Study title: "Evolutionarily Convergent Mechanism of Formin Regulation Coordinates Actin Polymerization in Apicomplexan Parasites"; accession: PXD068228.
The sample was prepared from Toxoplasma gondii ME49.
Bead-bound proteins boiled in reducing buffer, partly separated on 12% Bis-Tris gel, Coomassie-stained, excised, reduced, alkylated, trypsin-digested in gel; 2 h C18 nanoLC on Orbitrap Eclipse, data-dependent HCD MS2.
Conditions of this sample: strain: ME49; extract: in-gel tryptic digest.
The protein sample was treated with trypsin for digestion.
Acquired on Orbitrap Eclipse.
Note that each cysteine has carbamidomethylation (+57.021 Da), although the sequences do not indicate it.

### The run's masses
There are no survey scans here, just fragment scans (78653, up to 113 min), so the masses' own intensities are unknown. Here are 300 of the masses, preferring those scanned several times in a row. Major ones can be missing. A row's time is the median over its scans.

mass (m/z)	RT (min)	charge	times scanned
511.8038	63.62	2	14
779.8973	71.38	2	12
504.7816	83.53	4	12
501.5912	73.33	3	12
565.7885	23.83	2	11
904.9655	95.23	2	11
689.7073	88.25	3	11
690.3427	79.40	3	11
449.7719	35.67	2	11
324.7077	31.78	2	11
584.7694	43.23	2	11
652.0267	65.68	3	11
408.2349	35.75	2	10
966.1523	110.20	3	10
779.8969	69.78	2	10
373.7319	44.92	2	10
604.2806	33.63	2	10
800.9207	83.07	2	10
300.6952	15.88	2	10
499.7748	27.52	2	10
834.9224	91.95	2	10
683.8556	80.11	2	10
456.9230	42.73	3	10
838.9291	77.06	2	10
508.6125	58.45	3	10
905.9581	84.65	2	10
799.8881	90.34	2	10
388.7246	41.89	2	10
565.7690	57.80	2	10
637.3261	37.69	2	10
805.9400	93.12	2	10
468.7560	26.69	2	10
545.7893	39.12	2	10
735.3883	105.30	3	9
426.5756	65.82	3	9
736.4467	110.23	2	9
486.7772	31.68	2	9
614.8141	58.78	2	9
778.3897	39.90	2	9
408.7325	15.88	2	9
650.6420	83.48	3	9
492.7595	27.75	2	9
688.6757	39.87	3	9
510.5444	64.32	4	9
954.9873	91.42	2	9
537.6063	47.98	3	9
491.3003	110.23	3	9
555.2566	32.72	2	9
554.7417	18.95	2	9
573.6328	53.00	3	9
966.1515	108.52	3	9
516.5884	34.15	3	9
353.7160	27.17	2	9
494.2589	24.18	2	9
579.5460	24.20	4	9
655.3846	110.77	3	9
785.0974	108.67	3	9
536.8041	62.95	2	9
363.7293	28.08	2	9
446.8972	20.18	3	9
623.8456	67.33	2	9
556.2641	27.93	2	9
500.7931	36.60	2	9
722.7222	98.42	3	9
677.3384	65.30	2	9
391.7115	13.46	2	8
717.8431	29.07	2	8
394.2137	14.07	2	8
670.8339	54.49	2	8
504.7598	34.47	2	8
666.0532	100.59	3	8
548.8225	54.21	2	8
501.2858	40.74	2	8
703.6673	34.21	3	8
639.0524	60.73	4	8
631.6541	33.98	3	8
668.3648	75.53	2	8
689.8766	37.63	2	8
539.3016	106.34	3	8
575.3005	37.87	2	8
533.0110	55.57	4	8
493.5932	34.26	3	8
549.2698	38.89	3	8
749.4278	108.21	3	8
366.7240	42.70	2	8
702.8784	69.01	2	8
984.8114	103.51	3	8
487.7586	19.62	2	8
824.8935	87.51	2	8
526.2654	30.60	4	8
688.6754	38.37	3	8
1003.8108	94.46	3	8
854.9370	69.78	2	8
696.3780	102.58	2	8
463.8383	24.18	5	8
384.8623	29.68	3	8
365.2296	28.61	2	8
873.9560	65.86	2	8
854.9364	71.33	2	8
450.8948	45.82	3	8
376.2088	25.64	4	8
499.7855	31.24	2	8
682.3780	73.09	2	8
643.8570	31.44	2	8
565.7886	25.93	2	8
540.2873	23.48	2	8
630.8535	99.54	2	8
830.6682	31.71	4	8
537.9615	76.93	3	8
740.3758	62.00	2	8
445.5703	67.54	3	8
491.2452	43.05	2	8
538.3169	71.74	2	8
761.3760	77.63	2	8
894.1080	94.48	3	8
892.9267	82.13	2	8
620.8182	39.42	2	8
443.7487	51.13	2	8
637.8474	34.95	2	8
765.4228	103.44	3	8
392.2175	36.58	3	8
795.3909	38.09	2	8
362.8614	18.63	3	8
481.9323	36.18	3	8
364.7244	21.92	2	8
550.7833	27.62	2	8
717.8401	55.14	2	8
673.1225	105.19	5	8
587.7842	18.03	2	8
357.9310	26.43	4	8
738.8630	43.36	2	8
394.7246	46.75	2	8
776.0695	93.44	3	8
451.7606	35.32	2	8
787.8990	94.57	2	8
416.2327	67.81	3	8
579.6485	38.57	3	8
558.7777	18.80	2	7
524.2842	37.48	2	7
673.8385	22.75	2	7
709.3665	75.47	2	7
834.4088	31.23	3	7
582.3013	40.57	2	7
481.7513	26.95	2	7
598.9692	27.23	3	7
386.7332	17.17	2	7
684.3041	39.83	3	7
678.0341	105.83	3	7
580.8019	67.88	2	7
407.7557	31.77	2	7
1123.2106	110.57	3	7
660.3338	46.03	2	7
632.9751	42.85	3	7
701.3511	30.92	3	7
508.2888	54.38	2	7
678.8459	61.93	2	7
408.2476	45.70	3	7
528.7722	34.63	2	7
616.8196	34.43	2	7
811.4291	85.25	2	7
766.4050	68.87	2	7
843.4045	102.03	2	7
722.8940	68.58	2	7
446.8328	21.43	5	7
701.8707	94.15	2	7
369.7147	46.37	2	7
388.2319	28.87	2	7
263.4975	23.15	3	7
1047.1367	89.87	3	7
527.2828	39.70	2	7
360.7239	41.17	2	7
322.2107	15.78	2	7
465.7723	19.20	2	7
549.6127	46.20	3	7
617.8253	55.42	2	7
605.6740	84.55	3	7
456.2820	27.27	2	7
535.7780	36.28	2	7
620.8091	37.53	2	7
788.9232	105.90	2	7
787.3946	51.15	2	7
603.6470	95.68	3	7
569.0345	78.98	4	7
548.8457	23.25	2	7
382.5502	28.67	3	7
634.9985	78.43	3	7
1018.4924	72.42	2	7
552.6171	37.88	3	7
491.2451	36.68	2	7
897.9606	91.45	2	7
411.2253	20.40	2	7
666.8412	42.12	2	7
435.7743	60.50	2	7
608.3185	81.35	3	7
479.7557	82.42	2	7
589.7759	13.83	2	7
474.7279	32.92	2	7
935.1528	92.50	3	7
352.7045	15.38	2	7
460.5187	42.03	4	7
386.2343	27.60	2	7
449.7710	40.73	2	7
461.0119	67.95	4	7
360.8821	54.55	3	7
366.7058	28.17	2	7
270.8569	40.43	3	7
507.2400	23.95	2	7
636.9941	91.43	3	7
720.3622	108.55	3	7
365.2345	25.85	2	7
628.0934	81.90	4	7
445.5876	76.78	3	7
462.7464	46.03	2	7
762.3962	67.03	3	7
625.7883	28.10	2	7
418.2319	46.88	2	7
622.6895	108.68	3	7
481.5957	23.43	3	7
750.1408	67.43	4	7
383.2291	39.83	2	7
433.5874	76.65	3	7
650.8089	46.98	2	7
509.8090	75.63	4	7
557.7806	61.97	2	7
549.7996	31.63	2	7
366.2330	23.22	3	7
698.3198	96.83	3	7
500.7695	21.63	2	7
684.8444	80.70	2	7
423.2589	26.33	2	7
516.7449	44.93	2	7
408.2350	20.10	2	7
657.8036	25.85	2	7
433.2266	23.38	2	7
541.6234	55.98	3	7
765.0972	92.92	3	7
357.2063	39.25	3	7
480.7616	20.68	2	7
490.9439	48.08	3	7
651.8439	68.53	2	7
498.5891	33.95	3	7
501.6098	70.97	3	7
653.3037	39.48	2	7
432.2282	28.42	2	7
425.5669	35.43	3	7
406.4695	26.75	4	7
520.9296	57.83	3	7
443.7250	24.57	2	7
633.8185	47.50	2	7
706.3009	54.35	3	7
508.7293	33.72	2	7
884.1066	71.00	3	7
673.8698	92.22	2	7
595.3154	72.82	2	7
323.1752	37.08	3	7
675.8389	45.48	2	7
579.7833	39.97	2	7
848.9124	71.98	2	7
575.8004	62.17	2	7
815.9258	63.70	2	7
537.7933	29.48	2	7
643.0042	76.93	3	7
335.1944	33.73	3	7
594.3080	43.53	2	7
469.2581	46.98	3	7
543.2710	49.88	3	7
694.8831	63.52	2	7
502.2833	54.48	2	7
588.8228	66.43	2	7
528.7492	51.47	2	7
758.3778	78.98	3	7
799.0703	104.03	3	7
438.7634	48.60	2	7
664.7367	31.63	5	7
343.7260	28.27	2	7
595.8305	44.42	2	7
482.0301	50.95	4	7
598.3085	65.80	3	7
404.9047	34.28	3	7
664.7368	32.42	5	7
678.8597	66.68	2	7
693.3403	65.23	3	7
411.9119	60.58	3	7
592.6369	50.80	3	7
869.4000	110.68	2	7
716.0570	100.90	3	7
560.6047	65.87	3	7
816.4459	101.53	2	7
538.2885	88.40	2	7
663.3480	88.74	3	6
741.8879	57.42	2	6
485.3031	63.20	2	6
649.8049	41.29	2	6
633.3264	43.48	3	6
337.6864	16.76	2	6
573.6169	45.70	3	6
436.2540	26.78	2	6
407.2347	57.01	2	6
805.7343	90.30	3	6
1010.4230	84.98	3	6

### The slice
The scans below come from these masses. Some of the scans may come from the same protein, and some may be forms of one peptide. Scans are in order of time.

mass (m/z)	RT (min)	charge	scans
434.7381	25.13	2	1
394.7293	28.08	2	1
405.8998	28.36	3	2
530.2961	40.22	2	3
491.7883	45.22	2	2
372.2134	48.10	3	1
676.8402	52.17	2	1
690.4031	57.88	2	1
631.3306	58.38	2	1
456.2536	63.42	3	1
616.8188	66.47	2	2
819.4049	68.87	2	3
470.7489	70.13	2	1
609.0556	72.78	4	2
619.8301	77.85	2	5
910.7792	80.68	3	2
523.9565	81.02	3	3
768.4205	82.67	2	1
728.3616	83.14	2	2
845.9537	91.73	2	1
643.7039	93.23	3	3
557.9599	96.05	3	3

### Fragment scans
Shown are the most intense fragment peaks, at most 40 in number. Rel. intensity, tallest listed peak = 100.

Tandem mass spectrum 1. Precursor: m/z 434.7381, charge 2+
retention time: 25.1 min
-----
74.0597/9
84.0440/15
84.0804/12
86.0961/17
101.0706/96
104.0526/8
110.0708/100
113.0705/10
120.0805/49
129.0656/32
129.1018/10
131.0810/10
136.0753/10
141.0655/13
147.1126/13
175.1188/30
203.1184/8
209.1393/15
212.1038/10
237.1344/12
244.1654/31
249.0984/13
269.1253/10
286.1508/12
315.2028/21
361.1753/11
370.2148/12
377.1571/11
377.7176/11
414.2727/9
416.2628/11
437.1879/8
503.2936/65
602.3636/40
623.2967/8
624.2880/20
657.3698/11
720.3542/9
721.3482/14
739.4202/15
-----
Identified fragments: y1 = 147.1126; y2 = 244.1654; y3 = 315.2028; y4 = 414.2727; y6 = 657.3698; y7++ = 377.7176; b2 = 212.1038; b3 = 269.1253; y1-H2O = 129.1018; b4-H2O = 437.1879; imm. K-NH3 = 84.0804
First choice: NPGWVAPK (0.99)
Probably co-isolated: GAGTQQHVSMHVSLQR (4+), giving b2 = 129.0656; y1 = 175.1188; y3 = 416.2628; y4 = 503.2936; y5 = 602.3636; y6 = 739.4202

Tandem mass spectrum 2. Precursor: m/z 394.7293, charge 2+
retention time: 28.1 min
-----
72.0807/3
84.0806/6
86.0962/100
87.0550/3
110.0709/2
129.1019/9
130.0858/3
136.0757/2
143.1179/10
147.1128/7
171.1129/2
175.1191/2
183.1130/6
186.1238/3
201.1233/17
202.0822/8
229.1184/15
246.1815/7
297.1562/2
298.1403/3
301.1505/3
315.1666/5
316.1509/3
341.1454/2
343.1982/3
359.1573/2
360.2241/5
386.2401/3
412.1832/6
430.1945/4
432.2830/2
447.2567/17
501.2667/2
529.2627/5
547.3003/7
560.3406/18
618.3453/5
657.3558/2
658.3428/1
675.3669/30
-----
Identified fragments: y1 = 147.1128; y2 = 246.1815; y3 = 360.2241; y4 = 447.2567; y5 = 560.3406; b2 = 229.1184; y1-H2O = 129.1019; y1-NH3 = 130.0858; y3-NH3 = 343.1982; a2 = 201.1233; internal SN = 202.0822; internal LSN-H2O = 297.1562; internal SNV = 301.1505; internal LSN = 315.1666; imm. V = 72.0807; imm. K-NH3 = 84.0806; imm. L/I = 86.0962; imm. N = 87.0550
First choice: DILSNVK (0.80) or IDLSNVK (0.10)
Two adjacent residues could be the other way round.

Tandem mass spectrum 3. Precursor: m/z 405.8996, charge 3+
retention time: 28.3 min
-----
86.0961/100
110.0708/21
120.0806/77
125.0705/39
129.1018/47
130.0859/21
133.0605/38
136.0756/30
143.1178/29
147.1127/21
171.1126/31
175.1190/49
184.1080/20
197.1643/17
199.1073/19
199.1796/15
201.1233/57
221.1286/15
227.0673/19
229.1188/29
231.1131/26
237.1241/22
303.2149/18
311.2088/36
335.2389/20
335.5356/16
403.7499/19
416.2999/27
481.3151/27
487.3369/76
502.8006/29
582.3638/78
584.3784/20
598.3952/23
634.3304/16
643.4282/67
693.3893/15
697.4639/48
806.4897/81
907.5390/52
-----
Identified fragments: y1 = 175.1190; y2 = 303.2149; y3 = 416.2999; y4 = 487.3369; y6 = 643.4282; y7 = 806.4897; y7++ = 403.7499; y8 = 907.5390; y9++ = 502.8006; y9+++ = 335.5356; a2 = 184.1080; internal VA-CO = 143.1178; internal VA = 171.1126; internal PT = 199.1073; imm. L/I = 86.0961; imm. Y = 136.0756
First choice: NPPTYGVALKR (0.99)

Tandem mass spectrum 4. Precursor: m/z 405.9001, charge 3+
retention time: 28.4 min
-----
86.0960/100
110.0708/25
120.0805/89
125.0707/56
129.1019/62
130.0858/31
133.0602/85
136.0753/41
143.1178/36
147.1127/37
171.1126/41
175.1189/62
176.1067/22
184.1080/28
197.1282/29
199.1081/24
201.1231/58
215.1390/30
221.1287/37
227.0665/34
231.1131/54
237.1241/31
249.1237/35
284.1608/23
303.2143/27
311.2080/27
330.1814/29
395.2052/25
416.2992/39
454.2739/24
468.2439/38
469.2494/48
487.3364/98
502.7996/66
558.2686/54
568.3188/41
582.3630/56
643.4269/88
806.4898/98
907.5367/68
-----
The same precursor as scan 3 and at about the same time. Shared peaks include that scan's y1, y2, y3, y4, y6, y7, y8 and y9++.
Identified fragments: y1 = 175.1189; y2 = 303.2143; y3 = 416.2992; y4 = 487.3364; y6 = 643.4269; y7 = 806.4898; y8 = 907.5367; y8++ = 454.2739; y9++ = 502.7996; a2 = 184.1080; imm. L/I = 86.0960; imm. Y = 136.0753
First choice: NPPTYGVALKR (0.99)

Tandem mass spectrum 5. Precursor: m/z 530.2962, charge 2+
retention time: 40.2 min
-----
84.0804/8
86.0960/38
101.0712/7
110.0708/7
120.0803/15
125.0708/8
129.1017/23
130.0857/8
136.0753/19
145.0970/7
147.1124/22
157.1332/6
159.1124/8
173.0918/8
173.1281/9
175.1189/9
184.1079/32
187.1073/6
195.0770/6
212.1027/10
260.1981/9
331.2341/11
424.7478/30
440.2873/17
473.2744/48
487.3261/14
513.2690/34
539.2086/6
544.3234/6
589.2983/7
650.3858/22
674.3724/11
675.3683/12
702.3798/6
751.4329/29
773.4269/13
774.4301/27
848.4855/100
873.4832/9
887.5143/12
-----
Against scan 3, the neutral mass is about 156.10 Da lighter. Moved by the same mass: that scan's y2 to 147.1124 (y1 here), y3 to 260.1981 (y2 here), y4 to 331.2341 (y3 here), y6 to 487.3261 (y5 here), y7 to 650.3858 (y6 here).
Identified fragments: y1 = 147.1124; y2 = 260.1981; y3 = 331.2341; y5 = 487.3261; y6 = 650.3858; y7 = 751.4329; y8 = 848.4855; y8++ = 424.7478; y9++ = 473.2744; b2 = 212.1027; y1-H2O = 129.1017; y1-NH3 = 130.0857; b2-NH3 = 195.0770; a2 = 184.1079; internal PTYGVA = 589.2983; imm. K-NH3 = 84.0804; imm. L/I = 86.0960; imm. Y = 136.0753
First choice: NPPTYGVALK (0.99)

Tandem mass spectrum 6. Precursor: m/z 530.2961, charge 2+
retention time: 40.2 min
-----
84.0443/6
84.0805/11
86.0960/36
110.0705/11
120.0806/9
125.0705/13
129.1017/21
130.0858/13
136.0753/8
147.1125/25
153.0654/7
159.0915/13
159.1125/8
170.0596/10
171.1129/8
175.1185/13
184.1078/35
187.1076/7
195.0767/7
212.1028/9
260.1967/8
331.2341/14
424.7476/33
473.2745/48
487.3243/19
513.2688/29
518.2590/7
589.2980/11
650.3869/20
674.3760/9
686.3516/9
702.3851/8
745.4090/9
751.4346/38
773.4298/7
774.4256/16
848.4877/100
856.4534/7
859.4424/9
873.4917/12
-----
Same precursor as scan 5 and at about the same time. Recurring here: that scan's y2, y3, y5, y6, y7, y8, y8++ and y9++.
Identified fragments: y1 = 147.1125; y2 = 260.1967; y3 = 331.2341; y5 = 487.3243; y6 = 650.3869; y7 = 751.4346; y8 = 848.4877; y8++ = 424.7476; y9++ = 473.2745; b2 = 212.1028; y1-H2O = 129.1017; y1-NH3 = 130.0858; b2-NH3 = 195.0767; a2 = 184.1078; internal VA = 171.1129; internal PTYGV = 518.2590; internal PTYGVA = 589.2980; imm. K-NH3 = 84.0805; imm. L/I = 86.0960; imm. Y = 136.0753
First choice: NPPTYGVALK (0.99)

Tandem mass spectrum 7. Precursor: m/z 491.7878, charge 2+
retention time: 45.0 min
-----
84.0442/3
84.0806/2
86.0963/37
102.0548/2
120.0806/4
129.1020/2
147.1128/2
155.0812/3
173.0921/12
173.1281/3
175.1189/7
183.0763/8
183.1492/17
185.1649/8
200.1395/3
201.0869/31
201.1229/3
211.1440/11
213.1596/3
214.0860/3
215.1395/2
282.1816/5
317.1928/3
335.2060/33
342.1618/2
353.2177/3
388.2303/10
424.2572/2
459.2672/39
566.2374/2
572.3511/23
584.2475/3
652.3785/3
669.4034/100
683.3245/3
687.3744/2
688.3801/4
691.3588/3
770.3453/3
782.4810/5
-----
Identified fragments: y1 = 175.1189; y3 = 317.1928; y4 = 388.2303; y5 = 459.2672; y6 = 572.3511; y7 = 669.4034; y7++ = 335.2060; y8 = 782.4810; b2 = 201.0869; y7-NH3 = 652.3785; b2-H2O = 183.0763; a1 = 102.0548; a2 = 173.0921; internal LP-CO = 183.1492; internal LP = 211.1440; internal ALP = 282.1816; internal PLAA = 353.2177; internal PLAAA = 424.2572; imm. E-H2O = 84.0442; imm. L/I = 86.0963
First choice: EALPLAAAAR (0.99)

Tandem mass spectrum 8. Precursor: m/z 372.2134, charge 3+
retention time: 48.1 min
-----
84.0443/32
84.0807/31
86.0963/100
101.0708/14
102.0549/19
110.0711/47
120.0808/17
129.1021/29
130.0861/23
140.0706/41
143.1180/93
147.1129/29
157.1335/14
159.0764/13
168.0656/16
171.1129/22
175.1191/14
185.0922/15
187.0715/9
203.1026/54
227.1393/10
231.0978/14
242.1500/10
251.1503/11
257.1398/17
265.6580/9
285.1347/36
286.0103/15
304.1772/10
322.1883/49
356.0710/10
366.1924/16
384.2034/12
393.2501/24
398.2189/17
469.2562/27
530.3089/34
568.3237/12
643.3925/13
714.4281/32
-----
Identified fragments: y1 = 147.1129; y3 = 393.2501; y4 = 530.3089; y4++ = 265.6580; y5 = 643.3925; y6 = 714.4281; b2 = 231.0978; y1-H2O = 129.1021; y1-NH3 = 130.0861; a2 = 203.1026; internal GI-CO = 143.1180; internal EG-CO = 159.0764; internal GI = 171.1129; internal EG = 187.0715; internal GIA = 242.1500; internal IH = 251.1503; internal HF-CO = 257.1398; internal HF = 285.1347; internal AIH = 322.1883; internal HFV = 384.2034; internal IHF = 398.2189; internal AIHF = 469.2562; imm. E-H2O = 84.0443; imm. K-NH3 = 84.0807; imm. L/I = 86.0963; imm. E = 102.0549; imm. H = 110.0711; imm. F = 120.0808
First choice: TEGIAIHFVK (0.99)

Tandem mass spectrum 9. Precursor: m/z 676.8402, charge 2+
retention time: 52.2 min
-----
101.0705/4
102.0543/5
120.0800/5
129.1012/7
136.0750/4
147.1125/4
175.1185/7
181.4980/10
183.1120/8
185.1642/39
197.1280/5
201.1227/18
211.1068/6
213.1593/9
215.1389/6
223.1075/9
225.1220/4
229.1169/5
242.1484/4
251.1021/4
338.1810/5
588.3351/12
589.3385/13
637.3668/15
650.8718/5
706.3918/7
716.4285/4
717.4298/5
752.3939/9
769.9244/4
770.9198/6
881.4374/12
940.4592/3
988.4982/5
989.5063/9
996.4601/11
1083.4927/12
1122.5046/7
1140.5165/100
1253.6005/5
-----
Identified fragments: y1 = 175.1185; y2 = 338.1810; y5 = 637.3668; y6 = 752.3939; y7 = 881.4374; y8 = 996.4601; y9 = 1083.4927; y10 = 1140.5165; y11 = 1253.6005; b2 = 213.1593; y10-H2O = 1122.5046; a2 = 185.1642; internal SL-H2O = 183.1120; internal SL = 201.1227; imm. E = 102.0543; imm. Y = 136.0750
First choice: VIGSDEDSLVYR (0.99)

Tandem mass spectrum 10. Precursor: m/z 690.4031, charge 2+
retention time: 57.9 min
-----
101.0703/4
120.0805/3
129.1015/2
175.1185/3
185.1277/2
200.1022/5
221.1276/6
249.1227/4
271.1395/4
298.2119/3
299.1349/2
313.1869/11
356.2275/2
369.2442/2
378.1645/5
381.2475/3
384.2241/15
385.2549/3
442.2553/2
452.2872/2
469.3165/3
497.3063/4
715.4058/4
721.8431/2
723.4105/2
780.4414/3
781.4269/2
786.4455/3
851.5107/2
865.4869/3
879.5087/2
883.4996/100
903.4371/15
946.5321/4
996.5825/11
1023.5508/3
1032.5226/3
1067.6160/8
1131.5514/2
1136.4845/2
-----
Identified fragments: y1 = 175.1185; y3 = 385.2549; y7 = 715.4058; y8 = 786.4455; y9 = 883.4996; y9++ = 442.2553; y10 = 996.5825; y11 = 1067.6160; b2 = 185.1277; b3 = 313.1869; b4 = 384.2241; b5 = 497.3063; y9-H2O = 865.4869; a4 = 356.2275; internal AQ = 200.1022; internal AQA = 271.1395; imm. Q = 101.0703
First choice: LAQALPAGSSVPLR (0.99)

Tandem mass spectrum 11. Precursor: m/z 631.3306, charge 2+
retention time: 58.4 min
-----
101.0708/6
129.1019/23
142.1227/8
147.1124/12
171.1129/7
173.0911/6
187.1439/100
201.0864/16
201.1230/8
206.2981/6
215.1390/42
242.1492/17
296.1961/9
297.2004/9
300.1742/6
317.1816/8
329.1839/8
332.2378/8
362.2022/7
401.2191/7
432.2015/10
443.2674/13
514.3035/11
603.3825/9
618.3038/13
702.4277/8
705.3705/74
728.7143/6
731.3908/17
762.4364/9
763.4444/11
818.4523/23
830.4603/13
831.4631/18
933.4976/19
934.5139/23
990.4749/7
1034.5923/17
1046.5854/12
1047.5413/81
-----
Identified fragments: y6 = 705.3705; y7 = 818.4523; y10 = 1047.5413; b2 = 215.1390; b4 = 329.1839; y7-NH3++ = 401.2191; a2 = 187.1439; imm. Q = 101.0708
First choice: LTGGDLPSFAQR (0.90)
Probably co-isolated: TLGCVISVPCR (2+), giving y3 = 432.2015; y5 = 618.3038; y6 = 731.3908; y7 = 830.4603

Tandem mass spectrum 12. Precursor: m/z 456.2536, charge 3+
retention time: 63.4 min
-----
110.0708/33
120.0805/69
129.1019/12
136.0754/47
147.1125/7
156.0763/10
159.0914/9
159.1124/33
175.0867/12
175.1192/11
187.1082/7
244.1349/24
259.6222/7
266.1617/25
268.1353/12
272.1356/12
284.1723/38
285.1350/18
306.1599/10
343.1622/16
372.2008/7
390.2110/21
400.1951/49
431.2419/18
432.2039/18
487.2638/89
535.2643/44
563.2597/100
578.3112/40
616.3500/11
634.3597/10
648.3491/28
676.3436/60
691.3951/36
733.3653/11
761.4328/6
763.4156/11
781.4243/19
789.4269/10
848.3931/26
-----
Identified fragments: y1 = 175.1192; y4 = 390.2110; y5 = 487.2638; y5++ = 244.1349; b6 = 634.3597; b7 = 781.4243; y4-H2O = 372.2008; b6-H2O = 616.3500; b7-H2O = 763.4156; imm. F = 120.0805
First choice: KSIFGTFVPGSAR (0.90)

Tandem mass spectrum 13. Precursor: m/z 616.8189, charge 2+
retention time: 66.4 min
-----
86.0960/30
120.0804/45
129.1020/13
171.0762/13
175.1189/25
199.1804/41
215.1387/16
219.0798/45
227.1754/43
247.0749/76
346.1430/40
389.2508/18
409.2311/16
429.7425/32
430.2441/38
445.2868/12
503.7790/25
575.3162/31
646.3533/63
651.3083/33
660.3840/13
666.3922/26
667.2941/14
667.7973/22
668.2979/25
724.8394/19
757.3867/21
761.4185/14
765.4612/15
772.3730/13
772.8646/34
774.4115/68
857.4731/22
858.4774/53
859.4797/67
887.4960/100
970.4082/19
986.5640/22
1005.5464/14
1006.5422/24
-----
Identified fragments: y1 = 175.1189; y3 = 389.2508; y5 = 575.3162; y6 = 646.3533; y7 = 774.4115; y8 = 887.4960; y9 = 986.5640; b2 = 247.0749; b3 = 346.1430; y7-NH3 = 757.3867; a2 = 219.0798; internal IT = 215.1387; imm. L/I = 86.0960
First choice: DMVLQAADITR (0.99)

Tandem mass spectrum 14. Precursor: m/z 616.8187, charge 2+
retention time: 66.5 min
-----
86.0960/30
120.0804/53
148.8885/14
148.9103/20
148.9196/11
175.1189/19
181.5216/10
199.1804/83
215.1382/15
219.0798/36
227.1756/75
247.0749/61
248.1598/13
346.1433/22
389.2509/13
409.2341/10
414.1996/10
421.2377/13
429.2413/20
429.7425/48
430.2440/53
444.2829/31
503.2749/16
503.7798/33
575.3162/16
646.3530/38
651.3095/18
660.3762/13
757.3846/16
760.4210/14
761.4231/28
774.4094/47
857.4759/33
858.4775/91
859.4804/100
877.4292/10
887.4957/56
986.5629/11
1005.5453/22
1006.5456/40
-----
The same precursor as scan 13 and at about the same time. Recurring here: scan 13's b3, y1, y3, y5, y6, y7, y8 and y9.
Identified fragments: y1 = 175.1189; y3 = 389.2509; y5 = 575.3162; y6 = 646.3530; y7 = 774.4094; y8 = 887.4957; y9 = 986.5629; b2 = 247.0749; b3 = 346.1433; y7-NH3 = 757.3846; a2 = 219.0798; imm. L/I = 86.0960
First choice: DMVLQAADITR (0.99)

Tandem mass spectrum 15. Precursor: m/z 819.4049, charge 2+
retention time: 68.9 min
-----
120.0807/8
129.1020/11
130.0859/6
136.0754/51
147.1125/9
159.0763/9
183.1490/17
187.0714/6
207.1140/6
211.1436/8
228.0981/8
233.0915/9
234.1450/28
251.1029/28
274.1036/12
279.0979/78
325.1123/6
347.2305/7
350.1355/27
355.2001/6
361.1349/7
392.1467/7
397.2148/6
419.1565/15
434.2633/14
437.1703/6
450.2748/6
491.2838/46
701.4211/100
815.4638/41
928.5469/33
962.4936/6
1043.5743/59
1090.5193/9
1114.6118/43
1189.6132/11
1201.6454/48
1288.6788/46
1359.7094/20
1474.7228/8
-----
Identified fragments: y1 = 147.1125; y2 = 234.1450; y3 = 347.2305; y4 = 434.2633; y5 = 491.2838; y7 = 701.4211; y8 = 815.4638; y9 = 928.5469; y10 = 1043.5743; y11 = 1114.6118; y12 = 1201.6454; y13 = 1288.6788; y14 = 1359.7094; b2 = 279.0979; b3 = 350.1355; b4 = 437.1703; y1-H2O = 129.1020; y1-NH3 = 130.0859; b4-H2O = 419.1565; a2 = 251.1029; internal AS = 159.0763; internal PI-CO = 183.1490; internal DA = 187.0714; internal PI = 211.1436; internal DAS = 274.1036; internal PIGS = 355.2001; internal DASS = 361.1349; imm. Y = 136.0754
First choice: YDASSADLNPIGSISK (0.99)

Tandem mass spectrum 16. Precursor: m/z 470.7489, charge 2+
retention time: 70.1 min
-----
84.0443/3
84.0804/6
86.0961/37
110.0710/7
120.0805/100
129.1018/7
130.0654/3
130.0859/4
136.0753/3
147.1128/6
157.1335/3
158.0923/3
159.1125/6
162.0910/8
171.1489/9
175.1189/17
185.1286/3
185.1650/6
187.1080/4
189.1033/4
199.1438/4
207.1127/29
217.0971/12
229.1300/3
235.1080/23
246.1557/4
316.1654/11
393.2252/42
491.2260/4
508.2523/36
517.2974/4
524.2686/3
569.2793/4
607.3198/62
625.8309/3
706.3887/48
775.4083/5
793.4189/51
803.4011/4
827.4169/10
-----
Identified fragments: y1 = 175.1189; y2 = 246.1557; y3 = 393.2252; y4 = 508.2523; y5 = 607.3198; y6 = 706.3887; y7 = 793.4189; b2 = 235.1080; y1-NH3 = 158.0923; y2-NH3 = 229.1300; y4-NH3 = 491.2260; y7-H2O = 775.4083; b2-H2O = 217.0971; b3-H2O = 316.1654; a2 = 207.1127; internal SV-CO = 159.1125; internal VV-CO = 171.1489; internal SV = 187.1080; internal VV = 199.1438; imm. F = 120.0805
First choice: FSVVDFAR (0.99)

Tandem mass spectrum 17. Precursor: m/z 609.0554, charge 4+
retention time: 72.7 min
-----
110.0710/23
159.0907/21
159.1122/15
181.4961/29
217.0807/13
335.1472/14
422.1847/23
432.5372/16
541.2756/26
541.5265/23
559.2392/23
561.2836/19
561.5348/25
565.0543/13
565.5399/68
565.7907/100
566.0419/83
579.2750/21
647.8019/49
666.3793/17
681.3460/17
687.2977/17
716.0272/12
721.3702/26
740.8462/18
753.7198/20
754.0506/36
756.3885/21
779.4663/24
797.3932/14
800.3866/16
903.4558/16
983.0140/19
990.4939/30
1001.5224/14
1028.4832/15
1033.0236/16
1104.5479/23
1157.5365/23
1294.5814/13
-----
Identified fragments: y2 = 335.1472; y3 = 422.1847; y4 = 559.2392; y5 = 687.2977; y6 = 800.3866; y8 = 1028.4832; y9 = 1157.5365; y9++ = 579.2750; y10 = 1294.5814; y10++ = 647.8019; y11++ = 740.8462; y12++ = 797.3932; y17++ = 1033.0236; y18+++ = 721.3702; y18++++ = 541.2756; y19+++ = 753.7198; y19++++ = 565.5399; imm. H = 110.0710; imm. W = 159.0907; y18++++ iso1 = 541.5265; y19++++ iso1 = 565.7907; y19++++ iso2 = 566.0419; y19+++ iso1 = 754.0506
First choice: SSPPTGSLLLWHEEVLQHSCR (0.99)

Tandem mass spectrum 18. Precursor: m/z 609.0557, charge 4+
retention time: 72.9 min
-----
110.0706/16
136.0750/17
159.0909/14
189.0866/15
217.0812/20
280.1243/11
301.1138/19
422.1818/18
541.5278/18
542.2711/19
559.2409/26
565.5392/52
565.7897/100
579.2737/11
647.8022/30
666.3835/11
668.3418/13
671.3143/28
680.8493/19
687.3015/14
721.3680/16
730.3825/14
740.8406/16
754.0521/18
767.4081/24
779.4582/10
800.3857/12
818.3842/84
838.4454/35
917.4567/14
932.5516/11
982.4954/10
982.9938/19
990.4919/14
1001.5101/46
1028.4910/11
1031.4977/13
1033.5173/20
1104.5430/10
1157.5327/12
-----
Same precursor as scan 17 and at about the same time. Recurring here: scan 17's y6, y8, y9, y9++, y10++, y11++, y18+++ and y19++++.
Identified fragments: y3 = 422.1818; y4 = 559.2409; y4++ = 280.1243; y5 = 687.3015; y6 = 800.3857; y8 = 1028.4910; y9 = 1157.5327; y9++ = 579.2737; y10++ = 647.8022; y11++ = 740.8406; y16++ = 982.4954; y18+++ = 721.3680; y19++++ = 565.5392; imm. H = 110.0706; imm. W = 159.0909; y19++++ iso1 = 565.7897; y16++ iso1 = 982.9938
First choice: SSPPTGSLLLWHEEVLQHSCR (0.99)
Probably co-isolated: GENVFEGYFR (2+), giving b3 = 301.1138; y4 = 542.2711; y5 = 671.3143; y6 = 818.3842; y7 = 917.4567; y8 = 1031.4977

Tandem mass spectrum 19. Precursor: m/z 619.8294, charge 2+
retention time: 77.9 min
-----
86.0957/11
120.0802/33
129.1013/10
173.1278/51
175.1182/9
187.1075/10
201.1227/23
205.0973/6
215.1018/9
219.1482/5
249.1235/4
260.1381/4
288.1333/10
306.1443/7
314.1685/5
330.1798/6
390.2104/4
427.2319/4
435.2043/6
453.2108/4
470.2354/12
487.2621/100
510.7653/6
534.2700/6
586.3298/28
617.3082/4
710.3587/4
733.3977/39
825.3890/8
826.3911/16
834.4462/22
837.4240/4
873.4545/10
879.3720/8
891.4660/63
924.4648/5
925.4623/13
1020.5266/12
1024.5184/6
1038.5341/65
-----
Relative to scan 12, the neutral mass is about 128.09 Da lighter. Recurring here: that scan's y1, y4 and y5.
Identified fragments: y1 = 175.1182; y4 = 390.2104; y5 = 487.2621; y6 = 586.3298; y7 = 733.3977; y8 = 834.4462; y9 = 891.4660; y10 = 1038.5341; b2 = 201.1227; y5-NH3 = 470.2354; y9-H2O = 873.4545; y10-H2O = 1020.5266; y10-H2O++ = 510.7653; b3-H2O = 330.1798; a2 = 173.1278; internal FG = 205.0973; internal TF = 249.1235; internal FGT-H2O = 288.1333; internal FGT = 306.1443; internal FGTF = 453.2108; imm. L/I = 86.0957; imm. F = 120.0802
First choice: SIFGTFVPGSAR (0.99)

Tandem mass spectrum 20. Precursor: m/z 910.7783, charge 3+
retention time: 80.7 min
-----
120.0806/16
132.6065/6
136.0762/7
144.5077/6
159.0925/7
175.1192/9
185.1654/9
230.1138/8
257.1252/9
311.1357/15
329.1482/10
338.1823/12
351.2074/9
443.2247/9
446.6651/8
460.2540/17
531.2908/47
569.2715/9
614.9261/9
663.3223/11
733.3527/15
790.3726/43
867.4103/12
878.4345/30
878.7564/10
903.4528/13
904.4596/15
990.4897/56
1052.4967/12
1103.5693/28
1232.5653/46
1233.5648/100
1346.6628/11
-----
Identified fragments: y1 = 175.1192; y4 = 460.2540; y5 = 531.2908; y7 = 733.3527; y8 = 790.3726; y9 = 903.4528; y10 = 990.4897; y11 = 1103.5693; b8 = 867.4103; b10 = 1052.4967; y4-NH3 = 443.2247; b7-H2O = 663.3223; internal TQ = 230.1138; internal QQ = 257.1252; imm. F = 120.0806; imm. W = 159.0925; y9 iso1 = 904.4596
First choice: GSVNHSVWANFATQQLSIGSDAPSTR (0.90)

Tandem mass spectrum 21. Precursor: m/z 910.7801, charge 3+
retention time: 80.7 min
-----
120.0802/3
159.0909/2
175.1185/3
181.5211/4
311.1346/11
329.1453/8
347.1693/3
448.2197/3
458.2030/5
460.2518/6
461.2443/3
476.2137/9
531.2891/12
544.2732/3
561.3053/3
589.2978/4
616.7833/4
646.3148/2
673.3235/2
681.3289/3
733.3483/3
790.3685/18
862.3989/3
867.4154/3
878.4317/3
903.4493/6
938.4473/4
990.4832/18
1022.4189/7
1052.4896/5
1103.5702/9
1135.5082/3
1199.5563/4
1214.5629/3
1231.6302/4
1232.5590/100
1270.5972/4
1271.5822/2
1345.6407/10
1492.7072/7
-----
The same precursor as scan 20 and at about the same time. Recurring here: that scan's y1, y4, y5, y7, y8, y9, y10 and y11.
Identified fragments: y1 = 175.1185; y4 = 460.2518; y5 = 531.2891; y6 = 646.3148; y7 = 733.3483; y8 = 790.3685; y9 = 903.4493; y10 = 990.4832; y11 = 1103.5702; y12 = 1231.6302; b7 = 681.3289; b8 = 867.4154; b9 = 938.4473; b10 = 1052.4896; b11 = 1199.5563; b12 = 1270.5972; internal FATQ = 448.2197; imm. F = 120.0802; imm. W = 159.0909
First choice: GSVNHSVWANFATQQLSIGSDAPSTR (0.99)
Probably co-isolated: EAQFLPICSGLEEGDR (2+), giving b3 = 329.1453; y3 = 347.1693; b4 = 476.2137; b5 = 589.2978; y9 = 1022.4189; y10 = 1135.5082; y11 = 1232.5590; b12 = 1345.6407; y13 = 1492.7072

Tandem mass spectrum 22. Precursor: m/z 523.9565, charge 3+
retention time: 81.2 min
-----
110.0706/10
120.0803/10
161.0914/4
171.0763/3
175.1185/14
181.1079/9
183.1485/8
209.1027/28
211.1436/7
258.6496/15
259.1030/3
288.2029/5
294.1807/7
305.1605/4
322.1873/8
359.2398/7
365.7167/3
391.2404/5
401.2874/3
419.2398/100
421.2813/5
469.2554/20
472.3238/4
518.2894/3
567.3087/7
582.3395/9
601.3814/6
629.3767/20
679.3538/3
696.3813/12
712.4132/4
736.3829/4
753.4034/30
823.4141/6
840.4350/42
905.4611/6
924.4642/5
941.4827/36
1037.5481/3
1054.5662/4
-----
Identified fragments: y1 = 175.1185; y2 = 322.1873; y3 = 469.2554; y4 = 582.3395; y5 = 696.3813; y6 = 753.4034; y7 = 840.4350; y8 = 941.4827; y9 = 1054.5662; b2 = 209.1027; b4 = 419.2398; b5++ = 258.6496; b6 = 629.3767; b7++ = 365.7167; y2-NH3 = 305.1605; y5-NH3 = 679.3538; y6-NH3 = 736.3829; y7-NH3 = 823.4141; y8-NH3 = 924.4642; y9-NH3 = 1037.5481; y10-H2O++ = 567.3087; b7-H2O = 712.4132; a2 = 181.1079; a6 = 601.3814; internal PL-CO = 183.1485; internal PL = 211.1436; internal SGN = 259.1030; internal PLPL = 421.2813; imm. H = 110.0706; imm. F = 120.0803
First choice: HAPLPLTSGNLFFR (0.99)

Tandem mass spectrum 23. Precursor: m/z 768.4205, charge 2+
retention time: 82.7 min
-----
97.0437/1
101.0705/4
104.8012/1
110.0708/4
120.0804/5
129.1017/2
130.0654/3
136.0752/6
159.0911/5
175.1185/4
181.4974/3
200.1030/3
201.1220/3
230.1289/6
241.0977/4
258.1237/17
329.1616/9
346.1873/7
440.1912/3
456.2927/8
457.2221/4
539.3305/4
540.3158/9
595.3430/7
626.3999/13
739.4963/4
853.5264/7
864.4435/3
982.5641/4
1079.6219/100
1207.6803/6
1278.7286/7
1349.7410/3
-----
Identified fragments: y1 = 175.1185; y4 = 456.2927; y6 = 626.3999; y8 = 853.5264; y9 = 982.5641; y10 = 1079.6219; y10++ = 540.3158; y11 = 1207.6803; y12 = 1278.7286; y13 = 1349.7410; b2 = 258.1237; b3 = 329.1616; b4 = 457.2221; y11-H2O++ = 595.3430; b4-NH3 = 440.1912; a2 = 230.1289; internal AQ = 200.1030; imm. Q = 101.0705; imm. W = 159.0911
First choice: WAAQPENLGLPALR (0.99)

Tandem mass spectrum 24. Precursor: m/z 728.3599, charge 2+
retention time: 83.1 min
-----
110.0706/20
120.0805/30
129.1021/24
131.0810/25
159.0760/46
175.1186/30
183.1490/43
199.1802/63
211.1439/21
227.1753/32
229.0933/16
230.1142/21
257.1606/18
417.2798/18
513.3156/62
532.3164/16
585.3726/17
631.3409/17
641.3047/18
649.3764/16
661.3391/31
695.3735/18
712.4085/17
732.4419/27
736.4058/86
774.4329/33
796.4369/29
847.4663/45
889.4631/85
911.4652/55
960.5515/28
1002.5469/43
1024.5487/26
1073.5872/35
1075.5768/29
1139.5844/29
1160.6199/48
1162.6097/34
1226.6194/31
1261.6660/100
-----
Identified fragments: y1 = 175.1186; y5 = 649.3764; y6 = 796.4369; y7 = 911.4652; y8 = 1024.5487; y9 = 1139.5844; y10 = 1226.6194; b2 = 159.0760; b3 = 230.1142; y5-CH4SO = 585.3726; y6-CH4SO = 732.4419; y7-CH4SO = 847.4663; y8-CH4SO = 960.5515; y9-CH4SO = 1075.5768; y10-CH4SO = 1162.6097; a2 = 131.0810; imm. F = 120.0805
First choice: SAASDLDFTLLM(ox)R (0.99)

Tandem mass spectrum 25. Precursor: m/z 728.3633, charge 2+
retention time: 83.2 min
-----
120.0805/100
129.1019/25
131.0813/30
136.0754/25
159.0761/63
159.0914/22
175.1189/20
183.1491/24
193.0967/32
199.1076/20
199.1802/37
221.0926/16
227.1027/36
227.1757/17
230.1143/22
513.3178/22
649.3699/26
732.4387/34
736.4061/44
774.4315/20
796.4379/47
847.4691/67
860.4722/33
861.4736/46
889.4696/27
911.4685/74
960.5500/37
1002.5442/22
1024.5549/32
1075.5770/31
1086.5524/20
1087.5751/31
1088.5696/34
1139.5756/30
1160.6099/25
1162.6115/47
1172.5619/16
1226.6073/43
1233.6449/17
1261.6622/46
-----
The same precursor as scan 24 and at about the same time. The peaks in common include scan 24's b3, y1, y5, y6, y7, y8, y9 and y10.
Identified fragments: y1 = 175.1189; y5 = 649.3699; y6 = 796.4379; y7 = 911.4685; y8 = 1024.5549; y9 = 1139.5756; y10 = 1226.6073; b2 = 159.0761; b3 = 230.1143; y6-CH4SO = 732.4387; y7-CH4SO = 847.4691; y8-CH4SO = 960.5500; y9-CH4SO = 1075.5770; y10-CH4SO = 1162.6115; y11-CH4SO = 1233.6449; a2 = 131.0813; imm. F = 120.0805
First choice: SAASDLDFTLLM(ox)R (0.99)

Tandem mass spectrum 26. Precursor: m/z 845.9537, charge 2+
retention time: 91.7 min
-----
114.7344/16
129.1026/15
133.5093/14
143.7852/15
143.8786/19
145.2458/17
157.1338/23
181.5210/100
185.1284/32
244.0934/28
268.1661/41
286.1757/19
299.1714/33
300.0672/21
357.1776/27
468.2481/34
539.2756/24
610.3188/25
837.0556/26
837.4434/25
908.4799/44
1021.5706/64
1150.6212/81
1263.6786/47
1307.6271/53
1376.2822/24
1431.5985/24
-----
Identified fragments: y4 = 468.2481; y5 = 539.2756; y6 = 610.3188; y8 = 837.4434; y9 = 908.4799; y10 = 1021.5706; y11 = 1150.6212; y12 = 1263.6786; b2 = 185.1284; b3 = 299.1714; y1-H2O = 129.1026; a2 = 157.1338; internal NE = 244.0934; internal LNE = 357.1776
First choice: ALNELELANLAAAYSK (0.99)

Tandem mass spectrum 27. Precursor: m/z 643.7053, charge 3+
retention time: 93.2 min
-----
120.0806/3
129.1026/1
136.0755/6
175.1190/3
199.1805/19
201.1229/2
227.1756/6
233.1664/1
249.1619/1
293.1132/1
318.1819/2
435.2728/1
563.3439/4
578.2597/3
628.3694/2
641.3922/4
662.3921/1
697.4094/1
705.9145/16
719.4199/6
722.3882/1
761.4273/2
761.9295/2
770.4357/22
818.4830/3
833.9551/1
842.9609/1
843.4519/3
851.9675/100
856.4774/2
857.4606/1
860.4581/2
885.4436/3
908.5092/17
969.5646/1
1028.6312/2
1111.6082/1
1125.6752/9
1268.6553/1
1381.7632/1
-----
Identified fragments: y1 = 175.1190; y3 = 435.2728; y5 = 662.3921; y6 = 719.4199; y7 = 818.4830; y9 = 1028.6312; y10 = 1125.6752; y10++ = 563.3439; y11++ = 641.3922; y12++ = 705.9145; y13++ = 770.4357; y14++ = 851.9675; y15++ = 908.5092; b2 = 227.1756; b9 = 1111.6082; b12 = 1381.7632; y12-NH3++ = 697.4094; y13-H2O++ = 761.4273; y13-NH3++ = 761.9295; y14-H2O++ = 842.9609; y14-NH3++ = 843.4519; a2 = 199.1805; internal YE = 293.1132; internal YEER = 578.2597; imm. F = 120.0806; imm. Y = 136.0755
First choice: LLYEERPPLVGNLLFR (0.99)

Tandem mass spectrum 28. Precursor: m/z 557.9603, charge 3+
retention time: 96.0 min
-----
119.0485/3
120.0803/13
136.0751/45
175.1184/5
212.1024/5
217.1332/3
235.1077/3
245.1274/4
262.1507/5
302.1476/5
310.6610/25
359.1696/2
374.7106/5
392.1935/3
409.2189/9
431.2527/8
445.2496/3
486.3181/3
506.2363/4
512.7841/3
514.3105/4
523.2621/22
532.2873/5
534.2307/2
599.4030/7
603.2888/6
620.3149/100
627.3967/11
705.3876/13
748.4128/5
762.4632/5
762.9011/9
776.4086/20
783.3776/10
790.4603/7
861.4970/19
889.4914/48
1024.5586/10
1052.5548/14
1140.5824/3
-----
Identified fragments: y1 = 175.1184; y2 = 262.1507; y3 = 409.2189; y4 = 523.2621; y5 = 620.3149; y5++ = 310.6610; y6 = 783.3776; y6++ = 392.1935; y9 = 1140.5824; y11++ = 705.3876; y12++ = 762.9011; b4 = 532.2873; b6 = 776.4086; b7 = 889.4914; b7++ = 445.2496; b8 = 1052.5548; y2-NH3 = 245.1274; y4-NH3 = 506.2363; y5-NH3 = 603.2888; y5-NH3++ = 302.1476; a2 = 235.1077; a6 = 748.4128; a7 = 861.4970; a8 = 1024.5586; internal PN = 212.1024; internal PNF = 359.1696; internal LRPF = 514.3105; imm. F = 120.0803; imm. Y = 136.0751
First choice: FDLRPFLYPNFSR (0.99)

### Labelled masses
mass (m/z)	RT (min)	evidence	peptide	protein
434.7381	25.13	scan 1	NPGWVAPK	Transmembrane protein (A0A125YJJ8)
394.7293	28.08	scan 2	DILSNVK (uncertain)	ubiquitinyl hydrolase 1 (S8F7Z1), if the peptide is right
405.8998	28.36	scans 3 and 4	NPPTYGVALKR	Transmembrane protein (A0A125YJJ8)
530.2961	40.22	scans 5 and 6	NPPTYGVALK	Transmembrane protein (A0A125YJJ8)
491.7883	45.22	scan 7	EALPLAAAAR	Transmembrane protein (A0A125YJJ8)
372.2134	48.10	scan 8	TEGIAIHFVK	Transmembrane protein (A0A125YJJ8)
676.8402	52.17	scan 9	VIGSDEDSLVYR	ubiquitinyl hydrolase 1 (S8F7Z1)
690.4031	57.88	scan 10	LAQALPAGSSVPLR	Uncharacterized protein (A0A125YS66)
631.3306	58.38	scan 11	LTGGDLPSFAQR	ubiquitinyl hydrolase 1 (S8F7Z1)
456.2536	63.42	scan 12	KSIFGTFVPGSAR	Transmembrane protein (A0A125YJJ8)
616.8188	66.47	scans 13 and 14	DMVLQAADITR	Transmembrane protein (A0A125YJJ8)
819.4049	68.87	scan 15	YDASSADLNPIGSISK	NAD(+) synthase (glutamine-hydrolyzing) (S8G9F6)
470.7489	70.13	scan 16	FSVVDFAR	Uncharacterized protein (A0A125YS66)
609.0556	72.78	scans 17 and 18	SSPPTGSLLLWHEEVLQHSCR	Transmembrane protein (A0A125YJJ8)
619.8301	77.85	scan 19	SIFGTFVPGSAR	Transmembrane protein (A0A125YJJ8)
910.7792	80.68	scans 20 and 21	GSVNHSVWANFATQQLSIGSDAPSTR	Transmembrane protein (A0A125YJJ8)
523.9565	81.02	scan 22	HAPLPLTSGNLFFR	Transmembrane protein (A0A125YJJ8)
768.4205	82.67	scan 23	WAAQPENLGLPALR	NAD(+) synthase (glutamine-hydrolyzing) (S8G9F6)
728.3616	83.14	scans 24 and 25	SAASDLDFTLLM(ox)R	Transmembrane protein (A0A125YJJ8)
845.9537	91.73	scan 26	ALNELELANLAAAYSK	Uncharacterized protein (A0A125YS66)
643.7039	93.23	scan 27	LLYEERPPLVGNLLFR	Transmembrane protein (A0A125YJJ8)
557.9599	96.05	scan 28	FDLRPFLYPNFSR	NAD(+) synthase (glutamine-hydrolyzing) (S8G9F6)

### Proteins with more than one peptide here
- Scans 1, 3, 4, 5, 6, 7, 8, 12, 13, 14, 17, 18, 19, 20, 21, 22, 24, 25 and 27: 13 peptides of Transmembrane protein (TGME49_232000, A0A125YJJ8). These scans cover residues 110-120, 272-284, 296-311, 355-368, 378-418, 444-464, 471-496 and 513-523 of its 637 residues.
- Scans 9 and 11: 2 peptides of ubiquitinyl hydrolase 1 (TGME49_221610, S8F7Z1). These scans cover residues 237-248 and 410-421 of its 795 residues. Scan 2 may belong here too.
- Scans 10, 16 and 26: 3 peptides of Uncharacterized protein (TGME49_249690, A0A125YS66). These scans cover residues 178-193 and 414-435 of its 568 residues.
- Scans 15, 23 and 28: 3 peptides of NAD(+) synthase (glutamine-hydrolyzing) (TGME49_269800, S8G9F6). These scans cover residues 646-661, 670-683 and 787-799 of its 862 residues.